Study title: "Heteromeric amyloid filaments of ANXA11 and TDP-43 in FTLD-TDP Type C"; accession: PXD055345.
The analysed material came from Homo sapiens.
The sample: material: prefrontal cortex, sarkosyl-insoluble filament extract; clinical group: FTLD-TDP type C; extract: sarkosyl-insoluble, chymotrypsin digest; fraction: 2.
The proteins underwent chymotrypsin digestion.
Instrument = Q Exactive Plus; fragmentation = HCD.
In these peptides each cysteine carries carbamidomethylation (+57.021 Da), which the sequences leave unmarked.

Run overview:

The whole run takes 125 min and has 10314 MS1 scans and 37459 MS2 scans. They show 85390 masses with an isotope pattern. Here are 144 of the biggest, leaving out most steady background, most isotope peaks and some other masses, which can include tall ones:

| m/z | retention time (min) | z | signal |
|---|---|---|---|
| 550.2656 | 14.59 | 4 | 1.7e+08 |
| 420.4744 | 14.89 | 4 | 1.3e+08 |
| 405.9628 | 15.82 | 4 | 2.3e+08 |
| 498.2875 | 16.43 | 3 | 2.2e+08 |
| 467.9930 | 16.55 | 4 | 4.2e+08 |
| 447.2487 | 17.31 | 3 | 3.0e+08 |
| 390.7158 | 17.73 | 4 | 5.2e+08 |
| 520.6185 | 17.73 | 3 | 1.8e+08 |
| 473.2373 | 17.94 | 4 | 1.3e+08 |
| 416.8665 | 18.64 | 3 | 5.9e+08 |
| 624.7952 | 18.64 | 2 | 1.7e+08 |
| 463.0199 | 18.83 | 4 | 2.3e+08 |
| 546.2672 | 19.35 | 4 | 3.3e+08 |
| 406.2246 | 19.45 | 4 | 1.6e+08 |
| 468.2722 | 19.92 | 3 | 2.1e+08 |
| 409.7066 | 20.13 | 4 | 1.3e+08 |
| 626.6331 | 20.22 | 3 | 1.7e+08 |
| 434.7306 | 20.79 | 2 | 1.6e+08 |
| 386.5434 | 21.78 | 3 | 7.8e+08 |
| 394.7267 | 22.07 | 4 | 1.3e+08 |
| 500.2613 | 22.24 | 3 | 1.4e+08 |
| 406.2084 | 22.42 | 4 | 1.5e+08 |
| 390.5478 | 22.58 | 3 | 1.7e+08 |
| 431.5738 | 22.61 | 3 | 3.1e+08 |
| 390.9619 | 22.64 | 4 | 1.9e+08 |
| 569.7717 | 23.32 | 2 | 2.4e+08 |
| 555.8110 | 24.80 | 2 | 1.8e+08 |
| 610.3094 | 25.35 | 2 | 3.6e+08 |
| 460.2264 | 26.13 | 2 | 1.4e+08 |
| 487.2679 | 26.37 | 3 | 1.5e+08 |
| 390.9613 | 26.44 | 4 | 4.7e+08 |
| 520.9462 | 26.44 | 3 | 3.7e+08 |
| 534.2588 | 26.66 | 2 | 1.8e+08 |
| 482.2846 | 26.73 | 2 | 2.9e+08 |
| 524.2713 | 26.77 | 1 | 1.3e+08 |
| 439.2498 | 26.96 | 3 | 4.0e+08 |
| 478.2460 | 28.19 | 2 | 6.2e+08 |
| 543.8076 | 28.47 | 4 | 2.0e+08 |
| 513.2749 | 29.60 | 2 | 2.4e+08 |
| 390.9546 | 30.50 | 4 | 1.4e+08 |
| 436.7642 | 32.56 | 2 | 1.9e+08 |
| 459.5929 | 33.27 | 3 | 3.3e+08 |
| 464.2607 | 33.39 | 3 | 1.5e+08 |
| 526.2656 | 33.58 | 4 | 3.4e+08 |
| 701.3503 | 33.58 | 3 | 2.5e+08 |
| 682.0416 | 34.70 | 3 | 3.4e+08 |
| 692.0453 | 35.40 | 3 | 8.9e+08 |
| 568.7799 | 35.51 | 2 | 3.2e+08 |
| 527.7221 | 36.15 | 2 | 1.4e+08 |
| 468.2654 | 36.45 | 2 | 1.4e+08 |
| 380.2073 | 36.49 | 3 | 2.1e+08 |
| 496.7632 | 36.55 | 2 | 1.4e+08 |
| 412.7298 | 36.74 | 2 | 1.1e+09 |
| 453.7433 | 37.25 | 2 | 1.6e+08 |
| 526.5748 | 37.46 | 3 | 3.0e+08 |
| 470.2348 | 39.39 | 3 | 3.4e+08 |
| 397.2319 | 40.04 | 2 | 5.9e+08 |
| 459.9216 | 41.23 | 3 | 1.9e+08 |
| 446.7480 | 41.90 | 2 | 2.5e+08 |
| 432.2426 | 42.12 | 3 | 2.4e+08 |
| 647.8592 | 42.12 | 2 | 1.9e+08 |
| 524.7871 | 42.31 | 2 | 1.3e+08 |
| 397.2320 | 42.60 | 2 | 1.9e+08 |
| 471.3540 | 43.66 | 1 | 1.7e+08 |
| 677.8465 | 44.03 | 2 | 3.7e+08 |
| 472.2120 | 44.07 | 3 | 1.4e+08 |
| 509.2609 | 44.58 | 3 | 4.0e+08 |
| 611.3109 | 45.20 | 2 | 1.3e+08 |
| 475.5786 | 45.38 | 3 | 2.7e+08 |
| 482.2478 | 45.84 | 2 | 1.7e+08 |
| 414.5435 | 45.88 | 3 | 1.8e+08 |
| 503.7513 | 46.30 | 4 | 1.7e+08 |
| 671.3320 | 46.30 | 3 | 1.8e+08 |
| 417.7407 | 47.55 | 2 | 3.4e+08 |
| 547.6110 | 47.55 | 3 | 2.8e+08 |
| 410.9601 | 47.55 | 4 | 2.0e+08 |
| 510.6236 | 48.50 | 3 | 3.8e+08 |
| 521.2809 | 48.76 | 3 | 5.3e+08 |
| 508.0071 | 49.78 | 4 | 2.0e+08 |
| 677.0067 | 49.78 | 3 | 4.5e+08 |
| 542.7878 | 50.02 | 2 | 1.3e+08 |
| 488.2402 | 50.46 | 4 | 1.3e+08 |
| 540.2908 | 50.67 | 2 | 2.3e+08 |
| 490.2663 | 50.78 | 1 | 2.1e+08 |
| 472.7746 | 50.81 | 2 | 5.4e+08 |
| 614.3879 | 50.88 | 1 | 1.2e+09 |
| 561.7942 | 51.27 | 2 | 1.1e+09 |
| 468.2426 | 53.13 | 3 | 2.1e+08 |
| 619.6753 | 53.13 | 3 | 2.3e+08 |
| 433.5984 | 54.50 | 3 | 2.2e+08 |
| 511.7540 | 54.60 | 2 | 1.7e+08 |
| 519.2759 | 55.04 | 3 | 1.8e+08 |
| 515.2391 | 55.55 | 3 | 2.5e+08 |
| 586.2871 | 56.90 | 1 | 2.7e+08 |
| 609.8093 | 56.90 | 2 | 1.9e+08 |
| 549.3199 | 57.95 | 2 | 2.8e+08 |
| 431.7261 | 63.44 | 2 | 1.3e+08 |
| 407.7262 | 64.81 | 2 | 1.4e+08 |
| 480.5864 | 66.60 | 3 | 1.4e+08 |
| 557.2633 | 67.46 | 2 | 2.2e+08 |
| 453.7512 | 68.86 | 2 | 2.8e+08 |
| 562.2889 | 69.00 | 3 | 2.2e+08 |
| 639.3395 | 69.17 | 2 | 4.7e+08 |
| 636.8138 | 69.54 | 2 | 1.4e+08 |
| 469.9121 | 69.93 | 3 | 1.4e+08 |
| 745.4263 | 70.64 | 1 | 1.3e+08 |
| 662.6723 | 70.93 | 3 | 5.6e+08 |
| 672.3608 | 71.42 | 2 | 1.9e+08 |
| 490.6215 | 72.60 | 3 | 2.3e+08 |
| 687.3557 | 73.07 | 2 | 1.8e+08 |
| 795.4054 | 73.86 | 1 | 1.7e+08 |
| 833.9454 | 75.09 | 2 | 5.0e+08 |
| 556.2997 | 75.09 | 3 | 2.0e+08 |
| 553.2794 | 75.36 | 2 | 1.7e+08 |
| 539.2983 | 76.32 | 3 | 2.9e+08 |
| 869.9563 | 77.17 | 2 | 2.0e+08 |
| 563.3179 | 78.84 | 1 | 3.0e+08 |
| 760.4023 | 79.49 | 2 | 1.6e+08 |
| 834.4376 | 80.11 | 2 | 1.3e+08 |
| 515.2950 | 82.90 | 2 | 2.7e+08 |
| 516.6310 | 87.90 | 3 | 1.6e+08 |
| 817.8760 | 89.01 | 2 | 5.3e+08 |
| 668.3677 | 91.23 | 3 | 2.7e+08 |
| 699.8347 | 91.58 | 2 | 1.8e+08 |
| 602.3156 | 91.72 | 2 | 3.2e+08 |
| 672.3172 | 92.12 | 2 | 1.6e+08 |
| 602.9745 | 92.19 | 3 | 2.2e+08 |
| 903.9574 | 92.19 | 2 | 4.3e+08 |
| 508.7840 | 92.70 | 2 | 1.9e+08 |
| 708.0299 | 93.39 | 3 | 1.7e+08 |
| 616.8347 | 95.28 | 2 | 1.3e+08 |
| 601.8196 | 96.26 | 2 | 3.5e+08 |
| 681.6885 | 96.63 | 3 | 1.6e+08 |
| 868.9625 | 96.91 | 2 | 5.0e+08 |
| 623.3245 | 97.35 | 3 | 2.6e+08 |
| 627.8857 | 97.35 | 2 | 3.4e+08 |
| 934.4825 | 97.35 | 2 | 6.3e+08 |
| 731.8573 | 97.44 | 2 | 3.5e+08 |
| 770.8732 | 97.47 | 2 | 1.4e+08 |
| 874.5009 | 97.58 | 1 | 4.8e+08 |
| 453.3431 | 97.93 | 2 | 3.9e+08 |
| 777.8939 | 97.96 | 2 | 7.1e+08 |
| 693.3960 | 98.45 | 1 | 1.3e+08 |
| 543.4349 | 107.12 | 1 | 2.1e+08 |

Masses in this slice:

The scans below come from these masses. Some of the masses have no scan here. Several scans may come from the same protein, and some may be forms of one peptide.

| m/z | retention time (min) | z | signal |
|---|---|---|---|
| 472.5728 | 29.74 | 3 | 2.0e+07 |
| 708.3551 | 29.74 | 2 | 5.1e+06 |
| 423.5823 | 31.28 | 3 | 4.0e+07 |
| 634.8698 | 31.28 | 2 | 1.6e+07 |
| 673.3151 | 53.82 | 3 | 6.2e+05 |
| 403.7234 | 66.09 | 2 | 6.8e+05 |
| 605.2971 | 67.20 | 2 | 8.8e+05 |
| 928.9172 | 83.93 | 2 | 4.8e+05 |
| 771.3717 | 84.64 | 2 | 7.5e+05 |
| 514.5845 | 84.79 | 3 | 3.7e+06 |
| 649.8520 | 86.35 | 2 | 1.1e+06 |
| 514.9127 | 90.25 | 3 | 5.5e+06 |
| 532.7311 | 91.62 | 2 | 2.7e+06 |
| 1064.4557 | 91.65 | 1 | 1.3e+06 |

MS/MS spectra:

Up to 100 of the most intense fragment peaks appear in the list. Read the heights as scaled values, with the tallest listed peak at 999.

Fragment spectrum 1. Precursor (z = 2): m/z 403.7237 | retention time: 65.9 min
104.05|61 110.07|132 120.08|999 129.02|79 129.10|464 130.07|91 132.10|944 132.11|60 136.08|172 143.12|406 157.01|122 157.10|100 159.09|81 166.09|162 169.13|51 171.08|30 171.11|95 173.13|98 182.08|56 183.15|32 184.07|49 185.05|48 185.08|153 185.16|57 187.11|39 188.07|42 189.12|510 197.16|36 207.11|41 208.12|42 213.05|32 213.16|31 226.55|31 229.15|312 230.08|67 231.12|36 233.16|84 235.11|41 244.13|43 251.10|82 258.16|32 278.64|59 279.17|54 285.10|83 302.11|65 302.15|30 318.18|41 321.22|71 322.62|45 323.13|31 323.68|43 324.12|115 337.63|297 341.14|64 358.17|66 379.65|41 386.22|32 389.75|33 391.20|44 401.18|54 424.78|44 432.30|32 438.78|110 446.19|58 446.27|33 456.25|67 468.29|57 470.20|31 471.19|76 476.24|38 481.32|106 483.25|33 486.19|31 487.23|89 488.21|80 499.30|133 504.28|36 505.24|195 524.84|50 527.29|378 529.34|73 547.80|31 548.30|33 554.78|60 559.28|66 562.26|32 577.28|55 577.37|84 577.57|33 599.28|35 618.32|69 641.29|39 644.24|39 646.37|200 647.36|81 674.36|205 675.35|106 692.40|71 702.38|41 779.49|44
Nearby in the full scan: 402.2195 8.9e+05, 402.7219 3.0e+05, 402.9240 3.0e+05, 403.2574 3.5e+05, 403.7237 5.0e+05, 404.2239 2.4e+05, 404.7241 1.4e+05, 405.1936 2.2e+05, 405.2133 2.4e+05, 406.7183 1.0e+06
Top hit: NDKFIGL 90%
Peak identities: 120.08 -> imm. F; 132.10 -> y1; 171.11 -> y2-H2O; 189.12 -> y2; 213.05 -> b2-NH3; 230.08 -> b2; 318.18 -> internal-FIG; 341.14 -> b3-NH3; 358.17 -> b3; 391.20 -> internal-DKF; 446.27 -> internal-KFIG; 487.23 -> b4-H2O; 488.21 -> b4-NH3; 504.28 -> internal-DKFI; 505.24 -> b4; 577.37 -> y5; 618.32 -> b5; 675.35 -> b6; 692.40 -> y6

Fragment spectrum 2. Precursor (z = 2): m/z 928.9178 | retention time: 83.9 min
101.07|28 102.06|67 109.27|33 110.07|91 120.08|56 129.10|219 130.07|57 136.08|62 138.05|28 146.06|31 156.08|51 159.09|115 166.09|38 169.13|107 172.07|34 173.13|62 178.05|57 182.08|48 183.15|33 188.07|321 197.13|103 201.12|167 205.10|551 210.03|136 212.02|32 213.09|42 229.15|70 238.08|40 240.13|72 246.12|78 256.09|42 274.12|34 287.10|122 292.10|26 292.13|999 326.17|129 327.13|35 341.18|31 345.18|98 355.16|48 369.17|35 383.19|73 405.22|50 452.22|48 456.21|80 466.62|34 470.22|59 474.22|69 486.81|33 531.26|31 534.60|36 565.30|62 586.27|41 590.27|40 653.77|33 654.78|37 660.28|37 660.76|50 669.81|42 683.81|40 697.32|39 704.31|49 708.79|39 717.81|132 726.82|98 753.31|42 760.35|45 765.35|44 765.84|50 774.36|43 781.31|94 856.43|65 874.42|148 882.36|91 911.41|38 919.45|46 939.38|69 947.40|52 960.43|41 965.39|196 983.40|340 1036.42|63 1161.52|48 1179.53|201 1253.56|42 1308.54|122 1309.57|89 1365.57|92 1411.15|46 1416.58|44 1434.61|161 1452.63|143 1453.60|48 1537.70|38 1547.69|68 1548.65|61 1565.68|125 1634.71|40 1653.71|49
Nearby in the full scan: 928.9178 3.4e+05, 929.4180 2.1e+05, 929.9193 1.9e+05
Top hit: GNDIDEHTTPVEGSLSW 99%
Peak identities: 102.06 -> imm. E; 110.07 -> imm. H; 159.09 -> imm. W; 169.13 -> internal-PV-CO; 172.07 -> b2; 173.13 -> internal-SL-CO; 197.13 -> internal-PV; 201.12 -> internal-SL; 205.10 -> y1; 274.12 -> y2-H2O; 287.10 -> b3; 292.13 -> y2; 326.17 -> internal-PVE; 345.18 -> internal-GSLS; 383.19 -> internal-PVEG; 405.22 -> y3; 470.22 -> internal-PVEGS; 531.26 -> y5-H2O; 590.27 -> b11++; 654.78 -> b12++; 717.81 -> b14-H2O++; 726.82 -> b14++; 774.36 -> b15-H2O++; 781.31 -> b7; 856.43 -> y8-H2O; 874.42 -> y8; 882.36 -> b8; 965.39 -> b9-H2O; 983.40 -> b9; 1161.52 -> b11-H2O; 1179.53 -> b11; 1365.57 -> b13; 1434.61 -> b14-H2O; 1452.63 -> b14; 1547.69 -> b15-H2O; 1548.65 -> b15-NH3; 1565.68 -> b15; 1634.71 -> b16-H2O

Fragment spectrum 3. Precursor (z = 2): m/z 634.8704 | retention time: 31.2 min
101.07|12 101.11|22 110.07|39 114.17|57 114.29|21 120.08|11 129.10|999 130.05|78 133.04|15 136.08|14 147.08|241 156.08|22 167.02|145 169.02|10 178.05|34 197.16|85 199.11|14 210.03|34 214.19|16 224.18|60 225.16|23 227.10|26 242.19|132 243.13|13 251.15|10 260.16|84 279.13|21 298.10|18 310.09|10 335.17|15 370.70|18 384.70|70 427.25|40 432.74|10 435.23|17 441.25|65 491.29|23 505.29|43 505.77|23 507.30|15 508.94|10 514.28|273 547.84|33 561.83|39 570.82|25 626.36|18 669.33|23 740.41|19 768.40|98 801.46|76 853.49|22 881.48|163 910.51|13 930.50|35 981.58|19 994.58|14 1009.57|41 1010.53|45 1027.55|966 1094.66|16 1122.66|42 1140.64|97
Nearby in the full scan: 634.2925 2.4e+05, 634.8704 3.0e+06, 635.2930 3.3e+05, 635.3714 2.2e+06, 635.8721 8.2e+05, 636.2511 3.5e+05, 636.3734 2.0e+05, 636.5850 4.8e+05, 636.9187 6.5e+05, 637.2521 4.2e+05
Top hit: KLPETRGQVLQ 98%
Peak identities: 101.07 -> imm. Q; 101.11 -> a1; 130.05 -> y1-NH3; 147.08 -> y1; 199.11 -> internal-PE-CO; 214.19 -> a2; 224.18 -> b2-H2O; 225.16 -> b2-NH3; 227.10 -> internal-PE; 242.19 -> b2; 243.13 -> y2-NH3; 260.16 -> y2; 505.77 -> y9-NH3++; 514.28 -> y9++; 561.83 -> b10++; 570.82 -> y10++; 626.36 -> parent-NH3++; 669.33 -> internal-PETRGQ; 801.46 -> y7; 910.51 -> b8; 930.50 -> y8; 981.58 -> a9; 1009.57 -> b9; 1010.53 -> y9-NH3; 1027.55 -> y9; 1094.66 -> a10; 1122.66 -> b10; 1140.64 -> y10

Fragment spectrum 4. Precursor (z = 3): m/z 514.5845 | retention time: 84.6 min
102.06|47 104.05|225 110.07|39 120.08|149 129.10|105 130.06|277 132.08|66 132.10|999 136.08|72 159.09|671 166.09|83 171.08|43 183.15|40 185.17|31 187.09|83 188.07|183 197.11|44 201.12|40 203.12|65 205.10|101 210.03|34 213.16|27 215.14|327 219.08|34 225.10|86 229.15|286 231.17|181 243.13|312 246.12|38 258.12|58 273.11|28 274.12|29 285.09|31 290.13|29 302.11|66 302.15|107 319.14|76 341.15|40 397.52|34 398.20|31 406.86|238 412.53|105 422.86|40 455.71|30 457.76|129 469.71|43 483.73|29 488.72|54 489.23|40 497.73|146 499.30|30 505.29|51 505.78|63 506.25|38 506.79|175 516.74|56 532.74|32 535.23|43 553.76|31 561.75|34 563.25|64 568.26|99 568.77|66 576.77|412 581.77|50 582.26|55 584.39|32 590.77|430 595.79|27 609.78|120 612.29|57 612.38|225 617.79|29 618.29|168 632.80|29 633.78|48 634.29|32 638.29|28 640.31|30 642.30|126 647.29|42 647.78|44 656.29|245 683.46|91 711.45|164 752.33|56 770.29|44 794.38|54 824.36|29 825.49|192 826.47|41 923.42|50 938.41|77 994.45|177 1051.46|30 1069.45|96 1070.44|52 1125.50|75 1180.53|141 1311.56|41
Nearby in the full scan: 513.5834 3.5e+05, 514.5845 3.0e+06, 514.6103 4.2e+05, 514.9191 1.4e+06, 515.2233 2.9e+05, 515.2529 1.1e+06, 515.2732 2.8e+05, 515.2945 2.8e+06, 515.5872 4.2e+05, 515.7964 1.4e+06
Top hit: LENGKHDEAWMVL 99%
Peak identities: 102.06 -> imm. E; 104.05 -> imm. M; 110.07 -> imm. H; 132.10 -> y1; 159.09 -> imm. W; 213.16 -> y2-H2O; 215.14 -> a2; 231.17 -> y2; 243.13 -> b2; 258.12 -> internal-AW; 488.72 -> b9-H2O++; 497.73 -> b9++; 581.77 -> b10-H2O++; 582.26 -> b10-H2O++ M+1; 590.77 -> b10++; 647.29 -> b11-H2O++; 647.78 -> b11-NH3++; 656.29 -> b11++; 794.38 -> b7; 923.42 -> b8; 994.45 -> b9; 1180.53 -> b10; 1311.56 -> b11

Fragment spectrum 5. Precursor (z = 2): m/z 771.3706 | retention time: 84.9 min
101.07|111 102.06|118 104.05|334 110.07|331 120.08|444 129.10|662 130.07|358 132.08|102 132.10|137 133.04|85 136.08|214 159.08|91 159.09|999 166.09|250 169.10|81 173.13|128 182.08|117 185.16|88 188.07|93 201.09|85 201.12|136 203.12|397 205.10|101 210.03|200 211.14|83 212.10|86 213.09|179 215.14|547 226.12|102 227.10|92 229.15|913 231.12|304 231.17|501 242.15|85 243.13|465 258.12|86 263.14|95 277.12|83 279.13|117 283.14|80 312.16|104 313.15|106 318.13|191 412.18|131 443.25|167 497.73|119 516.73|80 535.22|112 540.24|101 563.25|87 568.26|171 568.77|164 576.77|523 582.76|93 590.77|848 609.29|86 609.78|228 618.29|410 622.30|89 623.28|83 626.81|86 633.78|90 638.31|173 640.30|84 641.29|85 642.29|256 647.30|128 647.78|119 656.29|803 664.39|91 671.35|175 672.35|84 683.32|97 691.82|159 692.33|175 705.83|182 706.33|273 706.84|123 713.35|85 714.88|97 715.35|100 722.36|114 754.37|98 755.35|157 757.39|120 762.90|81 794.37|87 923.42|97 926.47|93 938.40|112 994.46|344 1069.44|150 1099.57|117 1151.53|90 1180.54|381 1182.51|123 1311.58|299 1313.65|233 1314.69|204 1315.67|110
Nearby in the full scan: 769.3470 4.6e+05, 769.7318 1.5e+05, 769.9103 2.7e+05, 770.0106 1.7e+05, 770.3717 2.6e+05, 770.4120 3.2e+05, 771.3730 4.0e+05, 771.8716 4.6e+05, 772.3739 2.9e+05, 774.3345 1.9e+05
Same neutral mass as scan 4, in a different charge state and at about the same time. Recurring here: scan 4's b9, b9++, b10, b10++, b11, b11++, y1 and y2.
Top hit: LENGKHDEAWMVL 98%
Peak identities: 102.06 -> imm. E; 104.05 -> imm. M; 110.07 -> imm. H; 132.10 -> y1; 159.09 -> imm. W; 215.14 -> a2; 231.17 -> y2; 243.13 -> b2; 497.73 -> b9++; 590.77 -> b10++; 647.78 -> b11-NH3++; 656.29 -> b11++; 705.83 -> b12++; 706.33 -> y12-NH3++; 794.37 -> b7; 923.42 -> b8; 994.46 -> b9; 1180.54 -> b10; 1311.58 -> b11

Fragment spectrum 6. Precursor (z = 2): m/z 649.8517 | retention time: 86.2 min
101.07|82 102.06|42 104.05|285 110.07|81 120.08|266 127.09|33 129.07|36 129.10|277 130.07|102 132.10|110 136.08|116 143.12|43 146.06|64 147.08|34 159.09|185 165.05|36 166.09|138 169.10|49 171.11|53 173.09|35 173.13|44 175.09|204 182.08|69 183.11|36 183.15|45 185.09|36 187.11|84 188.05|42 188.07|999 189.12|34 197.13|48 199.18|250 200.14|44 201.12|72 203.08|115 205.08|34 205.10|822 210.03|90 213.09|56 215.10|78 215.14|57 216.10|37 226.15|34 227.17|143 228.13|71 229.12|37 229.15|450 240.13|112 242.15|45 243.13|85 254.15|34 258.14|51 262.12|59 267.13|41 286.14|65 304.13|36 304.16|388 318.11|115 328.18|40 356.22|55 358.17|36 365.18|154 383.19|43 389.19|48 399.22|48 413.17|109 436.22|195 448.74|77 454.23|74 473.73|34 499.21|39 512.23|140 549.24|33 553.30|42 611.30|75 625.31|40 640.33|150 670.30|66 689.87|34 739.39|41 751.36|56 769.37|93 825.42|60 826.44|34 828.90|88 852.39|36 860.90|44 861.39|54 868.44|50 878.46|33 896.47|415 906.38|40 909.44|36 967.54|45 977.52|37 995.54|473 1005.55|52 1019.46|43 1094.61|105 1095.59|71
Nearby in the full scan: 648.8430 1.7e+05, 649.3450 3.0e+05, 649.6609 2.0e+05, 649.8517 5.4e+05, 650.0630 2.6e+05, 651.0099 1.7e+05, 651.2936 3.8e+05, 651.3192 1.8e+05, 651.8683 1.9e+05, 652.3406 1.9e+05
Top hit: LLEKPDEAVVW 99%
Peak identities: 102.06 -> imm. E; 159.09 -> imm. W; 199.18 -> a2; 205.10 -> y1; 227.17 -> b2; 304.16 -> y2; 356.22 -> b3; 399.22 -> internal-EAVV; 413.17 -> internal-PDEA; 448.74 -> b8++; 512.23 -> internal-PDEAV; 611.30 -> internal-PDEAVV; 878.46 -> b8-H2O; 896.47 -> b8; 967.54 -> a9; 977.52 -> b9-H2O; 995.54 -> b9; 1094.61 -> b10

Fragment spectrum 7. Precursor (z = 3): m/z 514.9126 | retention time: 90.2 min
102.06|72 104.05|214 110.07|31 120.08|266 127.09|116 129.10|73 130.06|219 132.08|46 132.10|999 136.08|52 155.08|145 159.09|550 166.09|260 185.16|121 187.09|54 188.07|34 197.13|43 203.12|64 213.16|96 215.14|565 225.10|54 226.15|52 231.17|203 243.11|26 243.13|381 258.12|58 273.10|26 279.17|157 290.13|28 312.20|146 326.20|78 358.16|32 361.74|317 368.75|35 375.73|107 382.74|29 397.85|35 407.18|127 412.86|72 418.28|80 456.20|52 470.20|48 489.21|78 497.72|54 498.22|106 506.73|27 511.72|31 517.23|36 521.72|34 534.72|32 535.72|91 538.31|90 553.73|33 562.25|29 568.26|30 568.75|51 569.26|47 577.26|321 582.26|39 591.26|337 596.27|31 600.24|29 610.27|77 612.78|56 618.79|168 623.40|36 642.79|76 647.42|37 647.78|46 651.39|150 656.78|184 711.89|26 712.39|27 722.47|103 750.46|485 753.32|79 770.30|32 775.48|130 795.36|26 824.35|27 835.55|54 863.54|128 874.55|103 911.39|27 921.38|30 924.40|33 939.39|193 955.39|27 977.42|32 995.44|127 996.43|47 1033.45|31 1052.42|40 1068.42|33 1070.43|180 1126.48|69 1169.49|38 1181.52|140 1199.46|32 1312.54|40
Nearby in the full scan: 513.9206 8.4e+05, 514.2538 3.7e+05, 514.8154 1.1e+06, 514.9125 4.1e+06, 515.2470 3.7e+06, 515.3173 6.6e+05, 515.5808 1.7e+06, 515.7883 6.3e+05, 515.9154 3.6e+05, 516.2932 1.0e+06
Relative to scan 4, the neutral mass is about 0.98 Da heavier. Recurring here: scan 4's b2, y1 and y2. Shifted by that mass, divided by the ion's charge: scan 4's b7 to 795.36, b8 to 924.40, b9 to 995.44, b9++ to 498.22, b10 to 1181.52.
Top hit: LEN(+0.98)GKHDEAWMVL 95%
Peak identities: 102.06 -> imm. E; 104.05 -> imm. M; 110.07 -> imm. H; 132.10 -> y1; 159.09 -> imm. W; 213.16 -> y2-H2O; 215.14 -> a2; 231.17 -> y2; 243.13 -> b2; 358.16 -> b3; 498.22 -> b9++; 582.26 -> b10-H2O++; 591.26 -> b10++; 647.78 -> b11-H2O++; 656.78 -> b11++; 795.36 -> b7; 924.40 -> b8; 995.44 -> b9; 1181.52 -> b10

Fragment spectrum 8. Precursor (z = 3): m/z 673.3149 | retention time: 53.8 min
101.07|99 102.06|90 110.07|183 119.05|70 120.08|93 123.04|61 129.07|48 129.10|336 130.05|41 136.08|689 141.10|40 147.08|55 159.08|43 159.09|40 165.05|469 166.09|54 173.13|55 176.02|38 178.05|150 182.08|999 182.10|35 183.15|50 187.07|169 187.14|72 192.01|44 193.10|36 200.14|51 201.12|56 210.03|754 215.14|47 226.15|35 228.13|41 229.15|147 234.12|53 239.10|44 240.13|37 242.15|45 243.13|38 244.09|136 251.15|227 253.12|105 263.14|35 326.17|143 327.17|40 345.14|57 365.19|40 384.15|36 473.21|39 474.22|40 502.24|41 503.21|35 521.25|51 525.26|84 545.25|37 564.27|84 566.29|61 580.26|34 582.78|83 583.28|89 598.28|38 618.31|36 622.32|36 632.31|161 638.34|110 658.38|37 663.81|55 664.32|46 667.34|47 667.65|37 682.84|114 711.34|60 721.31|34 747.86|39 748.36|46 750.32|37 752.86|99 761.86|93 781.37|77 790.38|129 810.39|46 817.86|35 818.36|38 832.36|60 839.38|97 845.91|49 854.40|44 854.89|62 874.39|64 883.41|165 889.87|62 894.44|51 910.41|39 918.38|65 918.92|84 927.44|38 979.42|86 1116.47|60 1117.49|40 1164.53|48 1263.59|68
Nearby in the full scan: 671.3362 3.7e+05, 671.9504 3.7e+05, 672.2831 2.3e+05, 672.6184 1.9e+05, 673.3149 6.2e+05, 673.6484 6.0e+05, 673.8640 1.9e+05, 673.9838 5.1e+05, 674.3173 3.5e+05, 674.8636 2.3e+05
Top hit: LHNKEGCPLDVTGTGEGAY 99%
Peak identities: 101.07 -> internal-GA-CO; 102.06 -> imm. E; 110.07 -> imm. H; 129.07 -> internal-GA; 136.08 -> imm. Y; 159.08 -> internal-TG; 173.13 -> internal-VT-CO; 182.08 -> y1; 187.07 -> internal-EG; 201.12 -> internal-VT; 244.09 -> internal-GEG; 251.15 -> b2; 253.12 -> y2; 326.17 -> internal-PLD; 345.14 -> internal-GTGE; 365.19 -> b3; 525.26 -> b9++; 582.78 -> b10++; 583.28 -> b10++ M+1; 622.32 -> b5; 632.31 -> b11++; 667.65 -> parent-NH3+++; 682.84 -> b12++; 711.34 -> b13++; 752.86 -> b14-H2O++; 761.86 -> b14++; 781.37 -> b15-H2O++; 790.38 -> b15++; 818.36 -> y16-H2O++; 839.38 -> b7; 845.91 -> b16-H2O++; 854.40 -> y9; 854.89 -> b16++; 874.39 -> b17-H2O++; 883.41 -> b17++; 910.41 -> b18-NH3++; 918.92 -> b18++; 1164.53 -> b10; 1263.59 -> b11

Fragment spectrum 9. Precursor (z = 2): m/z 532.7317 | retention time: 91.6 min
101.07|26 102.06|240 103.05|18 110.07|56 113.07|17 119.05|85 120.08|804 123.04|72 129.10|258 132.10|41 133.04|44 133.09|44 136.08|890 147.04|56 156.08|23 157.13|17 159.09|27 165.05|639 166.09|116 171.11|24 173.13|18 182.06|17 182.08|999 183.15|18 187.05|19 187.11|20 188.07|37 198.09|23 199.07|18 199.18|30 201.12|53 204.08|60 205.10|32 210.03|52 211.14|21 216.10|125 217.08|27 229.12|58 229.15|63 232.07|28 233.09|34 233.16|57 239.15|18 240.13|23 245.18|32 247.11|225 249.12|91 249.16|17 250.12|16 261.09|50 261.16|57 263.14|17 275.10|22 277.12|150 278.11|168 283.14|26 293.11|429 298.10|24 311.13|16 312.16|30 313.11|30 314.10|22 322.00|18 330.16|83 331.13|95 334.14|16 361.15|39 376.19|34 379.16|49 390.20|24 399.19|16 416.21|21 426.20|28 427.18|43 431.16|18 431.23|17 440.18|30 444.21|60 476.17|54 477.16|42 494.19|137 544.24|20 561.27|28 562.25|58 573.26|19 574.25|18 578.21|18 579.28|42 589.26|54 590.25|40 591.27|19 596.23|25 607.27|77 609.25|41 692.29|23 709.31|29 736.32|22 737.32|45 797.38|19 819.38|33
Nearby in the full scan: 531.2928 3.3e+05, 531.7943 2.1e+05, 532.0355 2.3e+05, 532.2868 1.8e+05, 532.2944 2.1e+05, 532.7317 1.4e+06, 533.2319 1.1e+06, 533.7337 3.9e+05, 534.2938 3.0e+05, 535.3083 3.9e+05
Top hit: YNTDLFEY 95%
Peak identities: 102.06 -> imm. E; 120.08 -> imm. F; 136.08 -> imm. Y; 182.08 -> y1; 198.09 -> internal-NT-H2O; 199.07 -> internal-TD-H2O; 201.12 -> internal-DL-CO; 216.10 -> internal-NT; 217.08 -> internal-TD; 229.12 -> internal-DL; 233.16 -> internal-LF-CO; 249.12 -> internal-FE-CO; 250.12 -> a2; 261.09 -> b2-NH3; 261.16 -> internal-LF; 277.12 -> internal-FE; 278.11 -> b2; 293.11 -> y2-H2O; 311.13 -> y2; 312.16 -> internal-TDL-H2O; 313.11 -> internal-NTD-H2O; 330.16 -> internal-TDL; 331.13 -> internal-NTD; 361.15 -> b3-H2O; 376.19 -> internal-DLF; 379.16 -> b3; 390.20 -> internal-LFE; 440.18 -> y3-H2O; 444.21 -> internal-NTDL; 476.17 -> b4-H2O; 477.16 -> b4-NH3; 494.19 -> b4; 579.28 -> a5; 589.26 -> b5-H2O; 590.25 -> b5-NH3; 607.27 -> b5

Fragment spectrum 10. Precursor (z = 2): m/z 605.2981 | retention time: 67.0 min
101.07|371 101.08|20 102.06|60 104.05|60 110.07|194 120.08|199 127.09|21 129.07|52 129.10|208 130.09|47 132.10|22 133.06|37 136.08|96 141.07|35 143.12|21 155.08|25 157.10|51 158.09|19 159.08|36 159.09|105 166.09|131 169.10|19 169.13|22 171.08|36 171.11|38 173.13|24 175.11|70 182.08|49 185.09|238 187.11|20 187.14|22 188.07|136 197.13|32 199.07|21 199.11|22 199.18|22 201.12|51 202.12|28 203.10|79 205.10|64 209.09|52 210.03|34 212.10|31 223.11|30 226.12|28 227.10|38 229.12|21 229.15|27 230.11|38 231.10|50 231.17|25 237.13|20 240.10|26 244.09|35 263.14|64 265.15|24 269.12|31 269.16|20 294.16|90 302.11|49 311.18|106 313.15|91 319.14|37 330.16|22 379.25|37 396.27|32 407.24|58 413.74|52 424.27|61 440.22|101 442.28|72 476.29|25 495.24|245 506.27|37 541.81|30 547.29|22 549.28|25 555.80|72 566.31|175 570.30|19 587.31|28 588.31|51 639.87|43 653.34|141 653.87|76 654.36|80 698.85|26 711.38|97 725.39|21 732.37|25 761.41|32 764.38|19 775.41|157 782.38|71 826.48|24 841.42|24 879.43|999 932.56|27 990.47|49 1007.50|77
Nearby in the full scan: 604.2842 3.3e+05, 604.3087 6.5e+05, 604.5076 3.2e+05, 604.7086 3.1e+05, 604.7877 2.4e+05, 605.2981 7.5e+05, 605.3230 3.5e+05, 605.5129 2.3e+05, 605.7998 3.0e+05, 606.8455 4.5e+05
Top hit: TTQPESPRFF 99%
Peak identities: 101.07 -> imm. Q; 102.06 -> imm. E; 120.08 -> imm. F; 166.09 -> y1; 175.11 -> a2; 185.09 -> b2-H2O; 203.10 -> b2; 313.15 -> y2; 440.22 -> y7++; 495.24 -> y8-H2O++; 549.28 -> y4-NH3; 566.31 -> y4; 653.34 -> y5; 764.38 -> y6-H2O; 782.38 -> y6; 879.43 -> y7; 990.47 -> y8-NH3; 1007.50 -> y8

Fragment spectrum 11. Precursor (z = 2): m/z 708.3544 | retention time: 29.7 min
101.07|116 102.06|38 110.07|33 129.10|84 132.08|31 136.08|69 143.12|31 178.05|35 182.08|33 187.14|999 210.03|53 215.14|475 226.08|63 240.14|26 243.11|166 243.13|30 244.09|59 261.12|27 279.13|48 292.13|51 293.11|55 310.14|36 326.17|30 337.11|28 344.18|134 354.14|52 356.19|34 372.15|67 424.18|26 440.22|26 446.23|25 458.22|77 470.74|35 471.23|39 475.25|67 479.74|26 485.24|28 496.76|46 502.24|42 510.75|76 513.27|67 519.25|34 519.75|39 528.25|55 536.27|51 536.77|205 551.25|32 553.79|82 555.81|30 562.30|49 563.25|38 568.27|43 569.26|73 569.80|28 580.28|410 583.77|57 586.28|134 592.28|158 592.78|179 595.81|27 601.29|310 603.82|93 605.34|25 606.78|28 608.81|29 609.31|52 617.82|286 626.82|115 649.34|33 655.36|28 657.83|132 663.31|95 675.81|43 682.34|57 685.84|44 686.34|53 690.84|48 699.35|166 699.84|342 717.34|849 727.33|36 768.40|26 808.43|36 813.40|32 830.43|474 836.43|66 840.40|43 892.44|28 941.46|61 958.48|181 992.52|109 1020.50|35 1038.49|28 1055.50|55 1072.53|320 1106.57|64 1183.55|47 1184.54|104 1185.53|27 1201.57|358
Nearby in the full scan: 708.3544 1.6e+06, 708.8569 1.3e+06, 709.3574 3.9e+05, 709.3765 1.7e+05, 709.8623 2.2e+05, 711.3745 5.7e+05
Top hit: TLENQIHRGGQY 99%
Peak identities: 101.07 -> imm. Q; 102.06 -> imm. E; 110.07 -> imm. H; 136.08 -> imm. Y; 182.08 -> y1; 187.14 -> a2; 215.14 -> b2; 226.08 -> internal-EN-H2O; 243.11 -> internal-NQ; 243.13 -> internal-LE; 244.09 -> internal-EN; 292.13 -> y2-H2O; 293.11 -> y2-NH3; 310.14 -> y2; 326.17 -> b3-H2O; 344.18 -> b3; 354.14 -> internal-ENQ-H2O; 356.19 -> internal-NQI; 372.15 -> internal-ENQ; 424.18 -> y4; 440.22 -> b4-H2O; 458.22 -> b4; 471.23 -> y8-NH3++; 479.74 -> y8++; 485.24 -> internal-LENQ; 496.76 -> b8++; 528.25 -> y9-NH3++; 536.77 -> y9++; 553.79 -> b10++; 563.25 -> y5-NH3; 568.27 -> b5-H2O; 569.26 -> b5-NH3; 580.28 -> y5; 586.28 -> b5; 592.28 -> y10-H2O++; 592.78 -> y10-NH3++; 601.29 -> y10++; 608.81 -> b11-H2O++; 609.31 -> b11-NH3++; 617.82 -> b11++; 657.83 -> y11++; 682.34 -> b6-NH3; 699.35 -> parent-H2O++; 699.84 -> parent-NH3++; 717.34 -> y6; 808.43 -> a7; 813.40 -> y7-NH3; 830.43 -> y7; 836.43 -> b7; 941.46 -> y8-NH3; 958.48 -> y8; 992.52 -> b8; 1055.50 -> y9-NH3; 1072.53 -> y9; 1106.57 -> b10; 1183.55 -> y10-H2O; 1184.54 -> y10-NH3; 1201.57 -> y10

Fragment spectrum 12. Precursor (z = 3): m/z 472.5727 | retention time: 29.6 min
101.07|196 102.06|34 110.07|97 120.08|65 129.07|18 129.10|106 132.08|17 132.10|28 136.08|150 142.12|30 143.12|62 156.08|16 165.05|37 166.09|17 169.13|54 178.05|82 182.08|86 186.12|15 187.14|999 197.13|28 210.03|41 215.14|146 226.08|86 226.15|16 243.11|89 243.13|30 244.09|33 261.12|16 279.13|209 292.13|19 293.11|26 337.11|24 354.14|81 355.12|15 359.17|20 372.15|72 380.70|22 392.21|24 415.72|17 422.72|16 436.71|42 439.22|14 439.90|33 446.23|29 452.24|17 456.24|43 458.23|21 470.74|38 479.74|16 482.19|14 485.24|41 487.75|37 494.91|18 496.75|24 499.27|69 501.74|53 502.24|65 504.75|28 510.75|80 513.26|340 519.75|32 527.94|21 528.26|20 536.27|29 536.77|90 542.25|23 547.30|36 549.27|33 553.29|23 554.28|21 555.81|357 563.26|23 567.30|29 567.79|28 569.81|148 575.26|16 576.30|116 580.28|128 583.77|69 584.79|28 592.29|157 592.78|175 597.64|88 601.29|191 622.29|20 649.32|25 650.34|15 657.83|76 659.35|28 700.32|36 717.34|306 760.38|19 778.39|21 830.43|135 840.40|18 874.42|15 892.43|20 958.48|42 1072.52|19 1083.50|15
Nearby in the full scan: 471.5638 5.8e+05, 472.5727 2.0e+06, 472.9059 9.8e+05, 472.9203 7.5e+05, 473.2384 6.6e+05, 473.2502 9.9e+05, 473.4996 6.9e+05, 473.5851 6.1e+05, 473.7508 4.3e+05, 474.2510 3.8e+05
Same neutral mass as scan 11, at another charge and at about the same time. The peaks in common include that scan's y5, y6, y7, y8, y8++, y9++, y10++ and y11++.
Top hit: TLENQIHRGGQY 99%
Peak identities: 101.07 -> imm. Q; 102.06 -> imm. E; 110.07 -> imm. H; 136.08 -> imm. Y; 182.08 -> y1; 187.14 -> a2; 197.13 -> b2-H2O; 215.14 -> b2; 226.08 -> internal-EN-H2O; 243.11 -> internal-NQ; 243.13 -> internal-LE; 244.09 -> internal-EN; 292.13 -> y2-H2O; 293.11 -> y2-NH3; 354.14 -> internal-ENQ-H2O; 359.17 -> y6++; 372.15 -> internal-ENQ; 415.72 -> y7++; 479.74 -> y8++; 485.24 -> internal-LENQ; 528.26 -> y9-NH3++; 536.77 -> y9++; 563.26 -> y5-NH3; 580.28 -> y5; 592.29 -> y10-H2O++; 601.29 -> y10++; 657.83 -> y11++; 700.32 -> y6-NH3; 717.34 -> y6; 830.43 -> y7; 958.48 -> y8

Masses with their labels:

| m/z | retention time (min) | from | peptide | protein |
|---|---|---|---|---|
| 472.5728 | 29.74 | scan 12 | TLENQIHRGGQY | SV2A |
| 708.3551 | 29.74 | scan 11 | TLENQIHRGGQY | SV2A |
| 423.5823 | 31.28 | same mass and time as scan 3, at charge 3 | KLPETRGQVLQ | SV2A |
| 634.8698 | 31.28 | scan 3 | KLPETRGQVLQ | SV2A |
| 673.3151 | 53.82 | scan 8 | LHNKEGCPLDVTGTGEGAY | SV2A |
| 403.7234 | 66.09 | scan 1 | NDKFIGL | SV2A |
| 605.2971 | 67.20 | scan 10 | TTQPESPRFF | SV2A |
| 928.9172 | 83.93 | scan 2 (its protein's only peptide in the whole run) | GNDIDEHTTPVEGSLSW | AMT (rests on one peptide) |
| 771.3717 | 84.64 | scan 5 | LENGKHDEAWMVL | SV2A |
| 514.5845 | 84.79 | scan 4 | LENGKHDEAWMVL | SV2A |
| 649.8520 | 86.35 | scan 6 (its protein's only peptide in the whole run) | LLEKPDEAVVW | NUBP2 (rests on one peptide) |
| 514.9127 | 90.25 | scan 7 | LEN(+0.98)GKHDEAWMVL | SV2A |
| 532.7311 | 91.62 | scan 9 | YNTDLFEY | SV2A |
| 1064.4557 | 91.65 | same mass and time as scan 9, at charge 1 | YNTDLFEY | SV2A |

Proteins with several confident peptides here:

- Scans 1, 3, 4, 5, 7, 8, 9, 10, 11 and 12: 7 peptides of Synaptic vesicle glycoprotein 2A (SV2A, Q7L0J3). These scans cover residues 352-374, 500-511, 513-519, 557-564, 577-595 and 732-742 of its 742 residues.